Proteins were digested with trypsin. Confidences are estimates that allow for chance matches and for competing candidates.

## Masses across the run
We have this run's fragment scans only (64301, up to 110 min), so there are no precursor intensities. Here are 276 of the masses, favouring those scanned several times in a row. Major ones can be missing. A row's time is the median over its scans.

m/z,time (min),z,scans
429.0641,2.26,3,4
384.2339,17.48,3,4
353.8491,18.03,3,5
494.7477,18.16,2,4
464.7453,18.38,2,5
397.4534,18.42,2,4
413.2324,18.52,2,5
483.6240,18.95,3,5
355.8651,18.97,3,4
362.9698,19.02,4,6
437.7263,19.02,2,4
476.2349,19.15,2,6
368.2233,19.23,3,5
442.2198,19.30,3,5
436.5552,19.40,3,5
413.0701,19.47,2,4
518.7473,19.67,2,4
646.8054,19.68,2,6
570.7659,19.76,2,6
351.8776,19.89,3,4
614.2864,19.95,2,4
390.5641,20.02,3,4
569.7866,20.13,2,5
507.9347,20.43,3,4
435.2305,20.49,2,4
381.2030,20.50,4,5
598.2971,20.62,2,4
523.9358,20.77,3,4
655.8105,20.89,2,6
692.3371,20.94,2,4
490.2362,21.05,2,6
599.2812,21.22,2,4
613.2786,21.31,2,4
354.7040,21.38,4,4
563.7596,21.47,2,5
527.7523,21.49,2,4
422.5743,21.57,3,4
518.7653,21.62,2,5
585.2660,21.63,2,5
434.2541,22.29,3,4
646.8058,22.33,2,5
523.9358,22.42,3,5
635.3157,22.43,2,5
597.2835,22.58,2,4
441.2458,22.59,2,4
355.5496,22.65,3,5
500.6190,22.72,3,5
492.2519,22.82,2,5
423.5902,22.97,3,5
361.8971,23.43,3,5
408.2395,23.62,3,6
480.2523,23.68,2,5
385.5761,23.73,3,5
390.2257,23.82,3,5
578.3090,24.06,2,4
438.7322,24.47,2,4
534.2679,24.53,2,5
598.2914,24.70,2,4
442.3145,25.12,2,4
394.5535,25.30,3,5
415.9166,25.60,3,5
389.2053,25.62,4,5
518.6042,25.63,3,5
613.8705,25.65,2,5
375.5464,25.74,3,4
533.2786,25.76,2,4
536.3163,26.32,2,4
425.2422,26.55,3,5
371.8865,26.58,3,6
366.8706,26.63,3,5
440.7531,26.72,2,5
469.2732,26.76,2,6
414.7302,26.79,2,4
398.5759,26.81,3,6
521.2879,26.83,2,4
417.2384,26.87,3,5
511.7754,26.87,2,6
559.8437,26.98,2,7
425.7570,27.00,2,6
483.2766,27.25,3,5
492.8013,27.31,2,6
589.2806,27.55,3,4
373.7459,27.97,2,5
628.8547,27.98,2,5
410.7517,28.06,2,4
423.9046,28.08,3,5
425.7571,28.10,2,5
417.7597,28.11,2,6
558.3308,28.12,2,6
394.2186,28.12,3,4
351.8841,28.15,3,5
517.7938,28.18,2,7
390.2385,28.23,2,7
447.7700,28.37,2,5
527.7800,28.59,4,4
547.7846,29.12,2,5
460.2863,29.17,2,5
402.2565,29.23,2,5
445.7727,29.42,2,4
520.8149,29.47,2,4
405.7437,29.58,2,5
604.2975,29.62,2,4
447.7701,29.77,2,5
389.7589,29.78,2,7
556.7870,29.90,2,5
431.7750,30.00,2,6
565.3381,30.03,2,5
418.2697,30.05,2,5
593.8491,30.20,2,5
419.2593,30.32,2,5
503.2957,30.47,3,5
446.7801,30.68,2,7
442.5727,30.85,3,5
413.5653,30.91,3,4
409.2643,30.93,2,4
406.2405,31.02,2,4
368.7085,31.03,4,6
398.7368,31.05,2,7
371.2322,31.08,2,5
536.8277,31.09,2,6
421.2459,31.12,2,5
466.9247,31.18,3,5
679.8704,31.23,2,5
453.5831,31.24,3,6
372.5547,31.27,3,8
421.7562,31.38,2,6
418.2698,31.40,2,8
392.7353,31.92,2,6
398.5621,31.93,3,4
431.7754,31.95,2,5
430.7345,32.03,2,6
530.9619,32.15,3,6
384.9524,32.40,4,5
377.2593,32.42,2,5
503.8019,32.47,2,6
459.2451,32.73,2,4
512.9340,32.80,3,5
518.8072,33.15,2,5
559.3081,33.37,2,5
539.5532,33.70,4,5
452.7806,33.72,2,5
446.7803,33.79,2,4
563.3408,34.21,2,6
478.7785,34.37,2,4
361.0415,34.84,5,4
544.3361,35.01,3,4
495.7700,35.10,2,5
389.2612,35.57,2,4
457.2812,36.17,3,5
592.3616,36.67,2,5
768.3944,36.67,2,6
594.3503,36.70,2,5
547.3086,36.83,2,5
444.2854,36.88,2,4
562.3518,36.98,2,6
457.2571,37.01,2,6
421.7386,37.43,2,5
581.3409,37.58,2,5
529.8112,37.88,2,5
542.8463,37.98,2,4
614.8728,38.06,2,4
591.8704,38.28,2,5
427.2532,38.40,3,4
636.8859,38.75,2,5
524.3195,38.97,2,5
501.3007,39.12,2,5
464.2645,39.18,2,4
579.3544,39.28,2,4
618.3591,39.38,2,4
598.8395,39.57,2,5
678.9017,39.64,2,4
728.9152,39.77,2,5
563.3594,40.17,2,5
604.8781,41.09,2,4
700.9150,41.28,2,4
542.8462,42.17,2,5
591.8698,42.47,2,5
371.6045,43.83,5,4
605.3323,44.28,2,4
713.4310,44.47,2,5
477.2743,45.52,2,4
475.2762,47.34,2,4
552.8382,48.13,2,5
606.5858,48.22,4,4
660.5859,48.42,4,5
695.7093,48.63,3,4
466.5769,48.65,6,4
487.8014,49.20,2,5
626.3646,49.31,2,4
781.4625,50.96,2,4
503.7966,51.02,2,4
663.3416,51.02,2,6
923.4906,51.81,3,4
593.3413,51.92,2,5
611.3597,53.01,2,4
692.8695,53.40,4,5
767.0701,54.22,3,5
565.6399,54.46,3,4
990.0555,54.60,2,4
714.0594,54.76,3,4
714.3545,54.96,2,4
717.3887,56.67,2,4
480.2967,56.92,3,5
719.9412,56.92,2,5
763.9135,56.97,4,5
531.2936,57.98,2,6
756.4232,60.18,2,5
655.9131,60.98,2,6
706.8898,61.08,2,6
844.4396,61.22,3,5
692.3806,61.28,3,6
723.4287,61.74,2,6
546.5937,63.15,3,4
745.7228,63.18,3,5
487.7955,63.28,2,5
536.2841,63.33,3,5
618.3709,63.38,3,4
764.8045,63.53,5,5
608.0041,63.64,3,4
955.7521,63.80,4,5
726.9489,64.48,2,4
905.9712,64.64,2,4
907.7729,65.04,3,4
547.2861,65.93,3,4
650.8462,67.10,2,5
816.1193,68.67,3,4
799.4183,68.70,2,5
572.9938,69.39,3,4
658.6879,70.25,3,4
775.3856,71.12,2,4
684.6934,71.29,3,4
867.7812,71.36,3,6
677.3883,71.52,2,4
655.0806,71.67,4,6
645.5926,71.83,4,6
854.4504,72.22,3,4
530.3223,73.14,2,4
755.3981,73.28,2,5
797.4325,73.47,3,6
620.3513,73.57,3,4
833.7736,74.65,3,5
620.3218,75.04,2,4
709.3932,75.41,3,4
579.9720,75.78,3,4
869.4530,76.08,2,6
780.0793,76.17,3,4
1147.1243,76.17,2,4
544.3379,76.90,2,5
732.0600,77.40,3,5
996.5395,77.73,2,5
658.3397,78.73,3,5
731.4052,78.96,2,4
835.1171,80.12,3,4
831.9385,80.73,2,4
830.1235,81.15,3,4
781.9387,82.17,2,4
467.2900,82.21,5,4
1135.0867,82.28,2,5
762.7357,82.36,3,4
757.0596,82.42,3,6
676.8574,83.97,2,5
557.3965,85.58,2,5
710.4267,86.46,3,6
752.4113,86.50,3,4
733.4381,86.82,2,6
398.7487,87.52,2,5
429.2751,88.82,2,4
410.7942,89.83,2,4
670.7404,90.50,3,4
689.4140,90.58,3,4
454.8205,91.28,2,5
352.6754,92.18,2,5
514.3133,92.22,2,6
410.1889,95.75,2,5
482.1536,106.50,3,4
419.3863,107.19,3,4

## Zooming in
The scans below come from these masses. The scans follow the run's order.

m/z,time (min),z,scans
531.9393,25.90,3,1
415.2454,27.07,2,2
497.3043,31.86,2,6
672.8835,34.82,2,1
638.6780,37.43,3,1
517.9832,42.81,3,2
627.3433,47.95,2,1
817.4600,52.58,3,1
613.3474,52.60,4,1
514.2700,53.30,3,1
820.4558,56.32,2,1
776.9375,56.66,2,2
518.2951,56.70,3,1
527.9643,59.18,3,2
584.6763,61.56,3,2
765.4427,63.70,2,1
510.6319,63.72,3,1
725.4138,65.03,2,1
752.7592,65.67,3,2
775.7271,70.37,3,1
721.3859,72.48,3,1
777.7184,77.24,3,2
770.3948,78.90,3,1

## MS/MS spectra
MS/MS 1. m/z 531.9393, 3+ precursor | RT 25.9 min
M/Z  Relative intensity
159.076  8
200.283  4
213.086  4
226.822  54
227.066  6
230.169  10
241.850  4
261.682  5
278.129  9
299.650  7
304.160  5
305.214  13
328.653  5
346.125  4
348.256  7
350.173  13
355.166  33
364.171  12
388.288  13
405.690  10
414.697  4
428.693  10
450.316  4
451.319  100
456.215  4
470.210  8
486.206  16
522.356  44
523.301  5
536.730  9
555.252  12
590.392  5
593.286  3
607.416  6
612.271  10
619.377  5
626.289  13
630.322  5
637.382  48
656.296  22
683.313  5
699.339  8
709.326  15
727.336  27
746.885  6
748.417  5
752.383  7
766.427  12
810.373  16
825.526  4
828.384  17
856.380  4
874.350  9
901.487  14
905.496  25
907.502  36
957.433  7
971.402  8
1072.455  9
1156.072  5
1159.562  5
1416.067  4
Sequences that fit: {"TPGREDATEDAK(tmtpro)": "99%"}
Explained peaks: 261.682 -> y2^2, 305.214 -> whole tag, 328.653 -> b6^2, 346.125 -> int(TED), 355.166 -> b7-18^2, 364.171 -> b7^2, 405.690 -> b8-18^2, 414.697 -> b8^2, 451.319 -> y1, 470.210 -> b9-18^2, 522.356 -> y2, 536.730 -> b10^2, 555.252 -> int(PGRED), 619.377 -> y3-18, 626.289 -> int(PGREDA), 637.382 -> y3, 656.296 -> b6, 699.339 -> a7, 709.326 -> b7-18, 727.336 -> b7, 746.885 -> y11^2, 748.417 -> y4-18, 766.427 -> y4, 810.373 -> b8-18, 828.384 -> b8, 957.433 -> b9, 1072.455 -> b10

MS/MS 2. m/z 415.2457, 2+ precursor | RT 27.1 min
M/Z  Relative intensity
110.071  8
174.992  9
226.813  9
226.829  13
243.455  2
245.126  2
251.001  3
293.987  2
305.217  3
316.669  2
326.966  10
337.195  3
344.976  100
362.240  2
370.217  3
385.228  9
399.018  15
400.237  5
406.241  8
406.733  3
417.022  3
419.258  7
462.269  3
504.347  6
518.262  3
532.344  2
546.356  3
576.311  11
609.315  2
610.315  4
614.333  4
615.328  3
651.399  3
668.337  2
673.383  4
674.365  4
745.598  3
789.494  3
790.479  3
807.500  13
Sequences that fit: not identified

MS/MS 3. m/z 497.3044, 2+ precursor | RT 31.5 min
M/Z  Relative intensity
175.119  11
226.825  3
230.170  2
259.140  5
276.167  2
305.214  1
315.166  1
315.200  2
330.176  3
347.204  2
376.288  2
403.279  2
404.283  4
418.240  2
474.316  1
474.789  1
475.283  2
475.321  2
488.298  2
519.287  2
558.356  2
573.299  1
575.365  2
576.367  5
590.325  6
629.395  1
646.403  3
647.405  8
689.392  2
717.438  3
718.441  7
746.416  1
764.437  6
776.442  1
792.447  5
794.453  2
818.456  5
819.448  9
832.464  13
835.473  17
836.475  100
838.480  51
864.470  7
Sequences that fit: {"(tmtpro)-VATAATR": "99%"}
Explained peaks: 175.119 -> y1, 259.140 -> y2-17, 276.167 -> y2, 305.214 -> whole tag, 315.166 -> int(ATAA), 330.176 -> y3-17, 347.204 -> y3, 376.288 -> a1, 404.283 -> b1, 418.240 -> y4, 475.321 -> b2, 488.298 -> precursor-18^2, 519.287 -> y5, 558.356 -> b3-18, 573.299 -> y6-17, 576.367 -> b3, 590.325 -> y6, 629.395 -> b4-18, 647.405 -> b4, 718.441 -> b5

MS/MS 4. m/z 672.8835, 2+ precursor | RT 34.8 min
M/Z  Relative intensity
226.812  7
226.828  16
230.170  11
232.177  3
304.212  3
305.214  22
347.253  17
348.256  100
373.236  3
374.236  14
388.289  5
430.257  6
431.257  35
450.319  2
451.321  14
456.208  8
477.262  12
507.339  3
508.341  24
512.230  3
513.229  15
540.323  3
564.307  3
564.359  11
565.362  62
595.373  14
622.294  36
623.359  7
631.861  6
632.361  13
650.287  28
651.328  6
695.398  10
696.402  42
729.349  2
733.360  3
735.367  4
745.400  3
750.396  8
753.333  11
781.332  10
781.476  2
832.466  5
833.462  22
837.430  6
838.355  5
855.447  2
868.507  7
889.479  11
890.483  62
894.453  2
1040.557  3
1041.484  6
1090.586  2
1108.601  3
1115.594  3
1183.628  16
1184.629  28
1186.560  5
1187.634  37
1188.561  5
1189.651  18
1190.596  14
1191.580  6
Sequences that fit: {"(tmtpro)-GDSSVSGK(tmtpro)": "90%"}
Explained peaks: 305.214 -> whole tag, 451.321 -> y1, 477.262 -> b2, 508.341 -> y2, 595.373 -> y3, 651.328 -> b4, 750.396 -> b5, 781.476 -> y5, 837.430 -> b6, 868.507 -> y6, 894.453 -> b7

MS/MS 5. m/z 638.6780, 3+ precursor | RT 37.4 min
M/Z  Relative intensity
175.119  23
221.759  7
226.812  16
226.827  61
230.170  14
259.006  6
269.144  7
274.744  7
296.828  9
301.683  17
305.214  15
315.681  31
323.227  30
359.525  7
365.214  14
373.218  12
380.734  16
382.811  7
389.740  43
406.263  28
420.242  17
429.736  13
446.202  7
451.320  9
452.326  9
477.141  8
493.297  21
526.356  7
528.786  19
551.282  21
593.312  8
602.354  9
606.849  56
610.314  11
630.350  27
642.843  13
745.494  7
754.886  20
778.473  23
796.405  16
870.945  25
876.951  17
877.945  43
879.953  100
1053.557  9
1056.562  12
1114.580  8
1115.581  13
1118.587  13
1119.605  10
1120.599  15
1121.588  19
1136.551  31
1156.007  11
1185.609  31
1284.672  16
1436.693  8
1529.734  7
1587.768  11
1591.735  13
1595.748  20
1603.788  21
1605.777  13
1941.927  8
Sequences that fit: none found

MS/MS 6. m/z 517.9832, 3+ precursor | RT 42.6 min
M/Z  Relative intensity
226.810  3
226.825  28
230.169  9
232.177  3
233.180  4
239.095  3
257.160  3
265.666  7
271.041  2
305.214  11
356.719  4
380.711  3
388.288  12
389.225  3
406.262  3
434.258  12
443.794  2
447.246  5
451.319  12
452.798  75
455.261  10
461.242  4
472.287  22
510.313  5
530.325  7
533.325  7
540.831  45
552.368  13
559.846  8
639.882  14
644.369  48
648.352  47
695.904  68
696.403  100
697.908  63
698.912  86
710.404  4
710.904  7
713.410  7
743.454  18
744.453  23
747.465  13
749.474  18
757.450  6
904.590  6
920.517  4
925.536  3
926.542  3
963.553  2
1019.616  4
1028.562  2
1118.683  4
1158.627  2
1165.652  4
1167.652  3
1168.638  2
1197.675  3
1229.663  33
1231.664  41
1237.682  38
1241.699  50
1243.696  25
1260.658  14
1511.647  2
Sequences that fit: {"(tmtpro)-EVDK(tmtpro)PTVR": "99%"}
Explained peaks: 257.160 -> y2-17, 305.214 -> whole tag, 406.262 -> a1, 434.258 -> b1, 443.794 -> y5-18^2, 452.798 -> y5^2, 455.261 -> y4-17, 472.287 -> y4, 510.313 -> y6^2, 533.325 -> b2, 540.831 -> b4^2, 559.846 -> y7^2, 639.882 -> b6^2, 648.352 -> b3, 744.453 -> int(VDK(tmtpro)P), 904.590 -> y5, 1019.616 -> y6, 1118.683 -> y7

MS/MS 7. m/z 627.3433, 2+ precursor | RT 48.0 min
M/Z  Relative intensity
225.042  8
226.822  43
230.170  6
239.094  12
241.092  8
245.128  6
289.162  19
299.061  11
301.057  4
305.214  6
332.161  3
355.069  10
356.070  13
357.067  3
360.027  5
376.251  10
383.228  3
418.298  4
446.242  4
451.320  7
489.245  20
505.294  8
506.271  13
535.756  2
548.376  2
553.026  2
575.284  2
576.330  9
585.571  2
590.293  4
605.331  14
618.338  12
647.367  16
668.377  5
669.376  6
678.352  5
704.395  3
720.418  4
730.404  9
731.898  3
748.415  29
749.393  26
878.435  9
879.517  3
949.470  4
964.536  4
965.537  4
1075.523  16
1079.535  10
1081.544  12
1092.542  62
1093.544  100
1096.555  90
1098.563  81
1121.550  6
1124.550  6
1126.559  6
Sequences that fit: {"(tmtpro)-AEAATPFSR": "99%"}
Explained peaks: 305.214 -> whole tag, 332.161 -> int(PFS), 376.251 -> b1, 489.245 -> y4-17, 505.294 -> b2, 506.271 -> y4, 576.330 -> b3, 590.293 -> y5-17, 618.338 -> precursor-18^2, 647.367 -> b4, 678.352 -> y6, 720.418 -> a5, 730.404 -> b5-18, 748.415 -> b5, 749.393 -> y7, 878.435 -> y8

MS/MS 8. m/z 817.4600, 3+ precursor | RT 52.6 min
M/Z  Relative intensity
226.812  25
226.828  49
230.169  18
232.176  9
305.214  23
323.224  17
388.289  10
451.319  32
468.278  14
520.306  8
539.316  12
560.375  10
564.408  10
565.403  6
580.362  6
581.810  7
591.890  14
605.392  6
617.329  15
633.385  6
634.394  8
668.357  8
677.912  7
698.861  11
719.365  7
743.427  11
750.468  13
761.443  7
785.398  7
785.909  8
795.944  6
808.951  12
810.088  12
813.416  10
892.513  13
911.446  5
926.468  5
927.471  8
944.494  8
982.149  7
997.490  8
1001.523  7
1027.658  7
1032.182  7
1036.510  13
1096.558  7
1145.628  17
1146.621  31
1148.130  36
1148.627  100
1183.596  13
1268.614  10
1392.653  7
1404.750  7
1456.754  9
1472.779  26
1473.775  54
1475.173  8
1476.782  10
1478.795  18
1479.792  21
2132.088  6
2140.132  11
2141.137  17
Sequences that fit: {"(tmtpro)-YAESGGQVGDK(tmtpro)GELK(tmtpro)": "90%"}
Explained peaks: 305.214 -> whole tag, 451.319 -> y1, 468.278 -> b1, 539.316 -> b2, 564.408 -> y2, 591.890 -> y5^2, 668.357 -> b3, 677.912 -> y7^2, 750.468 -> y4, 997.490 -> b7, 1096.558 -> b8, 1268.614 -> b10

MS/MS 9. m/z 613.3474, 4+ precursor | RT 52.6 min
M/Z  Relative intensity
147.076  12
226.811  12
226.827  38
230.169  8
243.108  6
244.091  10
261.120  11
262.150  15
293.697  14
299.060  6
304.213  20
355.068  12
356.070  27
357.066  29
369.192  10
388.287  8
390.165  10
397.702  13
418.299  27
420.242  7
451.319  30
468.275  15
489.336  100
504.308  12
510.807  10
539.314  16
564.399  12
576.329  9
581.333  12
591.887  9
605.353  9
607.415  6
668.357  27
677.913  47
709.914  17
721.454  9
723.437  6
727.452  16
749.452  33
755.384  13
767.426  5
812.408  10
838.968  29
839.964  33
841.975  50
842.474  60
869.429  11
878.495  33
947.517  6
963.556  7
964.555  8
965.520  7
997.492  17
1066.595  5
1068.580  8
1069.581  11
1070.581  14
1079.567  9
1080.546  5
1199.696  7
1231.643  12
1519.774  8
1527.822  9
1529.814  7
The same neutral mass as scan 8, at another charge and at about the same time. The peaks in common include scan 8's b1, b2, b3, b7, y1, y2, y5^2 and y7^2.
Sequences that fit: {"(tmtpro)-YAESGGQVGDK(tmtpro)GELK(tmtpro)": "99%"}
Explained peaks: 243.108 -> int(GGQ), 451.319 -> y1, 468.275 -> b1, 539.314 -> b2, 564.399 -> y2, 591.887 -> y5^2, 605.353 -> int(GDK(tmtpro)), 668.357 -> b3, 677.913 -> y7^2, 727.452 -> y8^2, 755.384 -> b4, 812.408 -> b5, 869.429 -> b6, 947.517 -> y13-18^2, 997.492 -> b7

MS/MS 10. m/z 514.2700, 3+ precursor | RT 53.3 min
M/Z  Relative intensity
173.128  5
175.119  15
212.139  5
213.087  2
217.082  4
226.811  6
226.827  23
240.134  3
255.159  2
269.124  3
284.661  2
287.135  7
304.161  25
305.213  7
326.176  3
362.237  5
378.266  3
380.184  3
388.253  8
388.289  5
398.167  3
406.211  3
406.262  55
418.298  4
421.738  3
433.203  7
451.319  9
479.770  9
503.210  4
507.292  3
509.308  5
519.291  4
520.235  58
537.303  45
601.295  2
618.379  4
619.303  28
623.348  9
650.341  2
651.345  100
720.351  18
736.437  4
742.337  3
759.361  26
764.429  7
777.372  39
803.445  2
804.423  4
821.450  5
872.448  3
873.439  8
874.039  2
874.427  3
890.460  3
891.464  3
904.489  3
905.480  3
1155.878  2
Sequences that fit: {"(tmtpro)-TMNLGTVSEER": "99%"}
Explained peaks: 175.119 -> y1, 217.082 -> int(SE), 287.135 -> y2-17, 304.161 -> y2, 305.213 -> whole tag, 378.266 -> a1, 380.184 -> y7-18^2, 406.262 -> b1, 433.203 -> y3, 503.210 -> y4-17, 509.308 -> a2, 519.291 -> b2-18, 520.235 -> y4, 537.303 -> b2, 601.295 -> y5-18, 619.303 -> y5, 623.348 -> a3, 651.345 -> b3, 720.351 -> y6, 736.437 -> a4, 759.361 -> y7-18, 764.429 -> b4, 777.372 -> y7, 803.445 -> b5-18, 804.423 -> b5-17, 821.450 -> b5, 872.448 -> y8-18, 890.460 -> y8, 891.464 -> y8 M+1, 904.489 -> b6-18

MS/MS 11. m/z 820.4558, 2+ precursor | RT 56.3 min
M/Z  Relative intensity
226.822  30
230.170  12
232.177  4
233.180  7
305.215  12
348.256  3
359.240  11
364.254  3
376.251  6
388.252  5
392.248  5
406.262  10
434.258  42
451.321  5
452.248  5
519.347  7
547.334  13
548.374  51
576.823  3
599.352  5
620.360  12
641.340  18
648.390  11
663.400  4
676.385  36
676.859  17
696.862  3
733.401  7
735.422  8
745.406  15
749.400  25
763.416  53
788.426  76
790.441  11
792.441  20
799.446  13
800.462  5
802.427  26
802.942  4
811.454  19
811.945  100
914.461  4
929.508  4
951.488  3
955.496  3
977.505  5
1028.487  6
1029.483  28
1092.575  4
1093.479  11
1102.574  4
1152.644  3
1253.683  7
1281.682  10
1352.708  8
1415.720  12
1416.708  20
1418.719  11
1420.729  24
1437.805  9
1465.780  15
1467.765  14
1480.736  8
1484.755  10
Sequences that fit: {"(tmtpro)-SRYEQLAEAIR": "99%"}
Explained peaks: 305.215 -> whole tag, 359.240 -> y3, 364.254 -> a1, 392.248 -> b1, 576.823 -> b7^2, 641.340 -> b8^2, 676.859 -> b9^2, 733.401 -> b10^2, 800.462 -> y7, 811.454 -> precursor-18^2, 811.945 -> precursor-17^2, 929.508 -> y8, 951.488 -> b5-17, 1092.575 -> y9, 1152.644 -> b7, 1253.683 -> a8, 1281.682 -> b8, 1352.708 -> b9, 1437.805 -> a10, 1465.780 -> b10

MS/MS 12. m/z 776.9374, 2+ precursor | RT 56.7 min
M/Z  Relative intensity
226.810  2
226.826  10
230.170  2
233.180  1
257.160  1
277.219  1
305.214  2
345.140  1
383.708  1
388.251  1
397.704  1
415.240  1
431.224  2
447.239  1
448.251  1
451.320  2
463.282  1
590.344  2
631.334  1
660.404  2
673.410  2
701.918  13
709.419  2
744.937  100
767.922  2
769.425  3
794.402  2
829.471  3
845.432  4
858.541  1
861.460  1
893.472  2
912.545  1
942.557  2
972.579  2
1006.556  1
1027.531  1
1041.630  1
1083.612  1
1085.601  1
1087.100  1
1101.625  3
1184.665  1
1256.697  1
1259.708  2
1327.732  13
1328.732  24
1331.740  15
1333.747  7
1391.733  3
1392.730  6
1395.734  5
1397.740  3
Sequences that fit: {"(tmtpro)-M(ox)ENVVIVSSVR": "90%"}
Explained peaks: 257.160 -> y2-17, 305.214 -> whole tag, 431.224 -> y4-17, 448.251 -> y4, 631.334 -> b3-64, 660.404 -> y6, 744.937 -> precursor-64^2, 794.402 -> b4, 829.471 -> b5-64, 858.541 -> y8, 893.472 -> b5, 942.557 -> b6-64, 972.579 -> y9, 1006.556 -> b6, 1041.630 -> b7-64, 1083.612 -> y10-18, 1101.625 -> y10

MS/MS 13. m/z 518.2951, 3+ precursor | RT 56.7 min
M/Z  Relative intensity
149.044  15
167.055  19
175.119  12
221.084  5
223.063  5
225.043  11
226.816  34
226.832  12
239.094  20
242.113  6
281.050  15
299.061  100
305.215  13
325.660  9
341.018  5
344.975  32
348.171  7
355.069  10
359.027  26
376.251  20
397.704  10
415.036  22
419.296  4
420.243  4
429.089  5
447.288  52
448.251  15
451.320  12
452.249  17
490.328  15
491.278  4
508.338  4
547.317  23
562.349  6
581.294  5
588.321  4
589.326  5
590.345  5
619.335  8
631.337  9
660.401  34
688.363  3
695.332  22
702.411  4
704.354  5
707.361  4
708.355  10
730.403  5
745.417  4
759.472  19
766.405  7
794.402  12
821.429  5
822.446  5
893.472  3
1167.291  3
The same neutral mass as scan 12, at another charge and at about the same time. The peaks in common include that scan's b4, b5, y4 and y6.
Sequences that fit: {"(tmtpro)-M(ox)ENVVIVSSVR": "99%"}
Explained peaks: 175.119 -> y1, 305.215 -> whole tag, 448.251 -> y4, 452.249 -> b1, 547.317 -> y5, 581.294 -> b2, 631.337 -> b3-64, 660.401 -> y6, 695.332 -> b3, 730.403 -> b4-64, 759.472 -> y7, 766.405 -> a4, 794.402 -> b4, 893.472 -> b5

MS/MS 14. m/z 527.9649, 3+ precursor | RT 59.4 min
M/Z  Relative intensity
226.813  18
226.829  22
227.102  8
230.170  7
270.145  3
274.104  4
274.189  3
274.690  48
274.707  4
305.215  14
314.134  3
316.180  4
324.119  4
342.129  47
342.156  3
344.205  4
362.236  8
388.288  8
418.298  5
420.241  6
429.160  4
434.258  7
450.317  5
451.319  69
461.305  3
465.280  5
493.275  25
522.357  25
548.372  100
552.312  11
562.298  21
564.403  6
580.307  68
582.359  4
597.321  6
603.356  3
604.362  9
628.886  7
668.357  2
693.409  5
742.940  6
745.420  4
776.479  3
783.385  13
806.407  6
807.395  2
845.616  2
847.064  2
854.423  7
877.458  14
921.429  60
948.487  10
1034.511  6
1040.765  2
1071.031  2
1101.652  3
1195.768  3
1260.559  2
Sequences that fit: {"(tmtpro)-GMSPEDLPK(tmtpro)": "98%"}
Explained peaks: 227.102 -> int(PE), 274.690 -> y2^2, 305.215 -> whole tag, 314.134 -> int(SPE), 324.119 -> int(PED-18), 342.129 -> int(PED), 362.236 -> b1, 429.160 -> int(SPED), 451.319 -> y1, 465.280 -> a2, 493.275 -> b2, 548.372 -> y2, 552.312 -> a3, 562.298 -> b3-18, 580.307 -> b3, 776.479 -> y4, 806.407 -> b5, 921.429 -> b6, 1034.511 -> b7

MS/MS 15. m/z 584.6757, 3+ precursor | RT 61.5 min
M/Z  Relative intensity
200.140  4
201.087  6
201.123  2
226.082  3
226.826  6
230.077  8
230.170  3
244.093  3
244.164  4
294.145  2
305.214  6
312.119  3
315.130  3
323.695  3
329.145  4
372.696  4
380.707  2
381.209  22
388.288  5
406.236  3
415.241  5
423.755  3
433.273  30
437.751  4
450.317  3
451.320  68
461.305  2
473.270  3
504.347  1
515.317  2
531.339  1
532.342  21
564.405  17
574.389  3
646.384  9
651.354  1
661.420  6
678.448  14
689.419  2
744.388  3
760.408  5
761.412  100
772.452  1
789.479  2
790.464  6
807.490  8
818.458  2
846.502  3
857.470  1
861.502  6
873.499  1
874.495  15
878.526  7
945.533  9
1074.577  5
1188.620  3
Sequences that fit: {"(tmtpro)-QVNDIAENIK(tmtpro)": "99%"}
Explained peaks: 201.087 -> int(AE), 226.082 -> int(EN-18), 230.077 -> int(ND), 244.093 -> int(EN), 305.214 -> whole tag, 315.130 -> int(AEN), 329.145 -> int(VND), 433.273 -> b1, 451.320 -> y1, 504.347 -> a2, 515.317 -> b2-17, 532.342 -> b2, 564.405 -> y2, 646.384 -> b3, 661.420 -> y3-17, 678.448 -> y3, 744.388 -> b4-17, 761.412 -> b4, 789.479 -> y4-18, 790.464 -> y4-17, 807.490 -> y4, 846.502 -> a5, 857.470 -> b5-17, 861.502 -> y5-17, 874.495 -> b5, 878.526 -> y5, 945.533 -> b6, 1074.577 -> b7, 1188.620 -> b8

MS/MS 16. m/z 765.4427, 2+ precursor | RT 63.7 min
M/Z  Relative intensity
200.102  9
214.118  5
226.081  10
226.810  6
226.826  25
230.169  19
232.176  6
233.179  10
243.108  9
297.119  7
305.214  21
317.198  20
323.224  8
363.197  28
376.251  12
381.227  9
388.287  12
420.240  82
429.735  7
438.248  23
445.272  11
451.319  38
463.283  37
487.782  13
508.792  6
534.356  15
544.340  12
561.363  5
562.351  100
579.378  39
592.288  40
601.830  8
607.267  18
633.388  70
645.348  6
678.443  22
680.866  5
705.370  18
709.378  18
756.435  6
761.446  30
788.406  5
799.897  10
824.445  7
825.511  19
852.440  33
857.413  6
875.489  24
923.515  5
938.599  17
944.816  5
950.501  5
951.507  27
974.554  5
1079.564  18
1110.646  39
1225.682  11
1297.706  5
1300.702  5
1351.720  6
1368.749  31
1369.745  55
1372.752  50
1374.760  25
Sequences that fit: {"(tmtpro)-N(deam)GDIFVQK(tmtpro)": "99%"}
Explained peaks: 305.214 -> whole tag, 420.240 -> b1, 451.319 -> y1, 561.363 -> y2-18, 562.351 -> y2-17, 579.378 -> y2, 592.288 -> b3, 678.443 -> y3, 705.370 -> b4, 756.435 -> precursor-18^2, 824.445 -> a5, 825.511 -> y4, 852.440 -> b5, 923.515 -> a6, 938.599 -> y5, 951.507 -> b6, 1079.564 -> b7, 1110.646 -> y7

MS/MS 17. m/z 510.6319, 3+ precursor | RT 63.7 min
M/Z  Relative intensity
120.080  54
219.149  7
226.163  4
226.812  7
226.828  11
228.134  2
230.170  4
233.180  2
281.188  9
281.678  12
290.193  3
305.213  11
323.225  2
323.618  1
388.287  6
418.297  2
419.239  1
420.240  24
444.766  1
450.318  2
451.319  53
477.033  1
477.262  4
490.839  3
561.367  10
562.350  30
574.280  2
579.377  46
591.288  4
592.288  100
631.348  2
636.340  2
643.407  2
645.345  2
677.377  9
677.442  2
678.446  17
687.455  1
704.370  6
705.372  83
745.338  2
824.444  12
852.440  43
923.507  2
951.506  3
The same neutral mass as scan 16, at another charge and at about the same time. Recurring here: scan 16's b1, b3, b4, b5, b6, y1, y2 and y3.
Sequences that fit: {"(tmtpro)-N(deam)GDIFVQK(tmtpro)": "99%"}
Explained peaks: 120.080 -> immonium F, 226.163 -> y1^2, 228.134 -> int(VQ), 281.678 -> y2-17^2, 290.193 -> y2^2, 305.213 -> whole tag, 420.240 -> b1, 451.319 -> y1, 477.262 -> b2, 561.367 -> y2-18, 562.350 -> y2-17, 574.280 -> b3-18, 579.377 -> y2, 592.288 -> b3, 677.377 -> a4, 678.446 -> y3, 705.372 -> b4, 824.444 -> a5, 852.440 -> b5, 923.507 -> a6, 951.506 -> b6

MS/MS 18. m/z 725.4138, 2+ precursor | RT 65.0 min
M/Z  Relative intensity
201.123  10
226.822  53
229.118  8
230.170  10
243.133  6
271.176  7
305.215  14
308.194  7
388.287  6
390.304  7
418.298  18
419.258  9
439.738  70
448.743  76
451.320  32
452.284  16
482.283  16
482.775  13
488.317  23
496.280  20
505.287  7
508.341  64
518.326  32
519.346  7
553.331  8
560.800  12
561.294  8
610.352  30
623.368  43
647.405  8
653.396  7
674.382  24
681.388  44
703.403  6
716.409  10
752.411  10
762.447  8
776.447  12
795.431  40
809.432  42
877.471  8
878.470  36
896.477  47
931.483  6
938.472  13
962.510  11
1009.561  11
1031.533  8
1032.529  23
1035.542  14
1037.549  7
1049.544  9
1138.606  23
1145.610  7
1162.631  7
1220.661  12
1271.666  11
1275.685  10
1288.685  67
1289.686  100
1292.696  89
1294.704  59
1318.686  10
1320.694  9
Sequences that fit: {"(tmtpro)-LTQEGESLLR": "90%"}
Explained peaks: 271.176 -> y2-17, 305.215 -> whole tag, 390.304 -> a1, 418.298 -> b1, 488.317 -> y4, 519.346 -> b2, 647.405 -> b3, 674.382 -> y6, 716.409 -> precursor-18^2, 776.447 -> b4, 931.483 -> y8, 962.510 -> b6, 1031.533 -> b7-18, 1032.529 -> y9, 1049.544 -> b7, 1145.610 -> b8-17, 1162.631 -> b8

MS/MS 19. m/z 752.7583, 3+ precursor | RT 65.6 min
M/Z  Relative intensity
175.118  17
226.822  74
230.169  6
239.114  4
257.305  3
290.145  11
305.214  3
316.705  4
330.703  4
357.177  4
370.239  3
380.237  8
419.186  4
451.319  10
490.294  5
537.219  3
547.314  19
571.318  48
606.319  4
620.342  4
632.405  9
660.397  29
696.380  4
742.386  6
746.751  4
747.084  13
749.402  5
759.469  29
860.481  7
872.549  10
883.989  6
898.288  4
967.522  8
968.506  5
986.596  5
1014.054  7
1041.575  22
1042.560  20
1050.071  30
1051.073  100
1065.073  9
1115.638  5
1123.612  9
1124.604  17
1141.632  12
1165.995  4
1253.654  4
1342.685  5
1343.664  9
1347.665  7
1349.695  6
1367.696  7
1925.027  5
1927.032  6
Sequences that fit: {"(tmtpro)-GQGIVLNEPSVVAIRQ(deam)DR": "98%"}
Explained peaks: 175.118 -> y1, 290.145 -> y2, 305.214 -> whole tag, 357.177 -> int(LNE), 419.186 -> y3, 490.294 -> b2, 547.314 -> b3, 571.318 -> y10^2, 632.405 -> a4, 660.397 -> b4, 742.386 -> y6-17, 746.751 -> precursor-18^3, 747.084 -> precursor-17^3, 749.402 -> y13^2, 759.469 -> b5, 872.549 -> b6, 883.989 -> y16^2, 986.596 -> b7, 1041.575 -> b17^2, 1115.638 -> b8, 1123.612 -> y10-18, 1124.604 -> y10-17, 1141.632 -> y10, 1253.654 -> y11-17, 1367.696 -> y12-17

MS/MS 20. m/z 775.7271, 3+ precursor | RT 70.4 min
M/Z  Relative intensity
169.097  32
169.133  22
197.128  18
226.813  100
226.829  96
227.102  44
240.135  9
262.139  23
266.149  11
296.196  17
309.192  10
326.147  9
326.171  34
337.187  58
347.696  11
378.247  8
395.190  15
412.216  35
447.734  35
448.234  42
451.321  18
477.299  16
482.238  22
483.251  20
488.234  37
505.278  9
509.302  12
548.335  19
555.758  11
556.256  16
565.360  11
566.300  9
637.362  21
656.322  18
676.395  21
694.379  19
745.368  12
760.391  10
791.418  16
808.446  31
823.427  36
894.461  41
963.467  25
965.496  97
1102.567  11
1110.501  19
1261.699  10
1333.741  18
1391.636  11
Sequences that fit: {"(tmtpro)-TAAQDGDM(ox)IFFGADNK(tmtpro)": "99%"}
Explained peaks: 451.321 -> y1, 477.299 -> b2, 548.335 -> b3, 565.360 -> y2, 676.395 -> b4, 791.418 -> b5, 808.446 -> y5, 963.467 -> b7, 1110.501 -> b8

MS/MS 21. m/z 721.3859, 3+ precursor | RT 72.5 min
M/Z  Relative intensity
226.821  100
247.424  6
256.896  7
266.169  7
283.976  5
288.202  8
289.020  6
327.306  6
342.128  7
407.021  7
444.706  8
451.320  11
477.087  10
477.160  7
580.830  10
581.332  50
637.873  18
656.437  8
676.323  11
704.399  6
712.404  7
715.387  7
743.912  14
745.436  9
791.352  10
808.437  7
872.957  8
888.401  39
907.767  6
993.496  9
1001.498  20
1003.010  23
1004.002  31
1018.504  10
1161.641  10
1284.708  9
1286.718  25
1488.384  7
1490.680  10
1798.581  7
Sequences that fit: {"(tmtpro)-RLVPFEDLPDEEVGSR": "90%"}
Explained peaks: 342.128 -> int(PDE), 444.706 -> y8^2, 581.332 -> b7^2, 637.873 -> b8^2, 656.437 -> b3-17, 676.323 -> y6, 715.387 -> precursor-18^3, 743.912 -> b10^2, 791.352 -> y7, 808.437 -> b11^2, 872.957 -> b12^2, 888.401 -> y8, 1001.498 -> y9

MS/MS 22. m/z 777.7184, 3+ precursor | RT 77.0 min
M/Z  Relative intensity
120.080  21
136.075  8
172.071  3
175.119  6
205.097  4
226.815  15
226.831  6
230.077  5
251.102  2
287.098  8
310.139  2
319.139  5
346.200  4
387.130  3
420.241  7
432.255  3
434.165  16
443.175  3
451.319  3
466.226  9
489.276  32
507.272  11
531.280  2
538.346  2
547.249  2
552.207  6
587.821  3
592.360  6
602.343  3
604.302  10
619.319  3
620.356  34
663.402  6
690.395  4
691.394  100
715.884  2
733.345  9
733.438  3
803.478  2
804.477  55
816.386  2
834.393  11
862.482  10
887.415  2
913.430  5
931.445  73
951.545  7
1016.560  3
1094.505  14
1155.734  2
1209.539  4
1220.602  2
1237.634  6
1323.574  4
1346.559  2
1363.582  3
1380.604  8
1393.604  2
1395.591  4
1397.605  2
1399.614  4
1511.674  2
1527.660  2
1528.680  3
Sequences that fit: {"(tmtpro)-DSLAIFGNDYPTEDGTGVR": "99%"}
Explained peaks: 120.080 -> immonium F, 136.075 -> immonium Y, 172.071 -> int(GN), 175.119 -> y1, 205.097 -> int(FG), 230.077 -> int(ND), 287.098 -> int(GND), 319.139 -> int(FGN), 420.241 -> b1, 432.255 -> y4, 434.165 -> int(FGND), 443.175 -> int(PTED), 466.226 -> y9^2, 489.276 -> y5, 507.272 -> b2, 592.360 -> a3, 602.343 -> b3-18, 604.302 -> y6, 620.356 -> b3, 663.402 -> a4, 691.394 -> b4, 733.345 -> y7, 804.477 -> b5, 816.386 -> y8-18, 834.393 -> y8, 913.430 -> y9-18, 931.445 -> y9, 951.545 -> b6, 1094.505 -> y10, 1209.539 -> y11, 1220.602 -> b9-17, 1237.634 -> b9, 1323.574 -> y12, 1363.582 -> y13-17, 1380.604 -> y13, 1527.660 -> y14

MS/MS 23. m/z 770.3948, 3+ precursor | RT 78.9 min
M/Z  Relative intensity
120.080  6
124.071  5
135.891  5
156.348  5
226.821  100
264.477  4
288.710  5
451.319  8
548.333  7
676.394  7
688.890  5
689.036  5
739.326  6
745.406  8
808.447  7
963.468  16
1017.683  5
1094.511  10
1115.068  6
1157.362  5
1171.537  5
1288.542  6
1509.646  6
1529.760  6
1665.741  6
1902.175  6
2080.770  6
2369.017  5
Against scan 20, the neutral mass is about 16.00 Da lighter. Recurring here: scan 20's b3, b4, b7, y1 and y5. Moved by the same mass: that scan's b8 to 1094.511.
Sequences that fit: {"(tmtpro)-TAAQDGDMIFFGADNK(tmtpro)": "90%"}
Explained peaks: 120.080 -> immonium F, 451.319 -> y1, 548.333 -> b3, 676.394 -> b4, 808.447 -> y5, 963.468 -> b7, 1094.511 -> b8

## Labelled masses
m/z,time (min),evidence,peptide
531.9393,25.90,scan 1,TPGREDATEDAK(tmtpro)
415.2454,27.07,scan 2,not assigned
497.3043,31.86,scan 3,(tmtpro)-VATAATR
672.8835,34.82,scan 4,(tmtpro)-GDSSVSGK(tmtpro)
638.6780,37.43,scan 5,not assigned
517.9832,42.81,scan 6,(tmtpro)-EVDK(tmtpro)PTVR
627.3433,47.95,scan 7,(tmtpro)-AEAATPFSR
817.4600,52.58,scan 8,(tmtpro)-YAESGGQVGDK(tmtpro)GELK(tmtpro)
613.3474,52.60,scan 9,(tmtpro)-YAESGGQVGDK(tmtpro)GELK(tmtpro)
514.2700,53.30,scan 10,(tmtpro)-TMNLGTVSEER
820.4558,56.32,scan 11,(tmtpro)-SRYEQLAEAIR
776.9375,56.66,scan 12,(tmtpro)-M(ox)ENVVIVSSVR
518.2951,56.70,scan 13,(tmtpro)-M(ox)ENVVIVSSVR
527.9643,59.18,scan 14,(tmtpro)-GMSPEDLPK(tmtpro)
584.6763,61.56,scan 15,(tmtpro)-QVNDIAENIK(tmtpro)
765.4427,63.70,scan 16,(tmtpro)-N(deam)GDIFVQK(tmtpro)
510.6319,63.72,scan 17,(tmtpro)-N(deam)GDIFVQK(tmtpro)
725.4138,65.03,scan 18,(tmtpro)-LTQEGESLLR
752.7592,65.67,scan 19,(tmtpro)-GQGIVLNEPSVVAIRQ(deam)DR
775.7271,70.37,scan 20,(tmtpro)-TAAQDGDM(ox)IFFGADNK(tmtpro)
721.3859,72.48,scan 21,(tmtpro)-RLVPFEDLPDEEVGSR
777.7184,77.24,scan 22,(tmtpro)-DSLAIFGNDYPTEDGTGVR
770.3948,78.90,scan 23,(tmtpro)-TAAQDGDMIFFGADNK(tmtpro)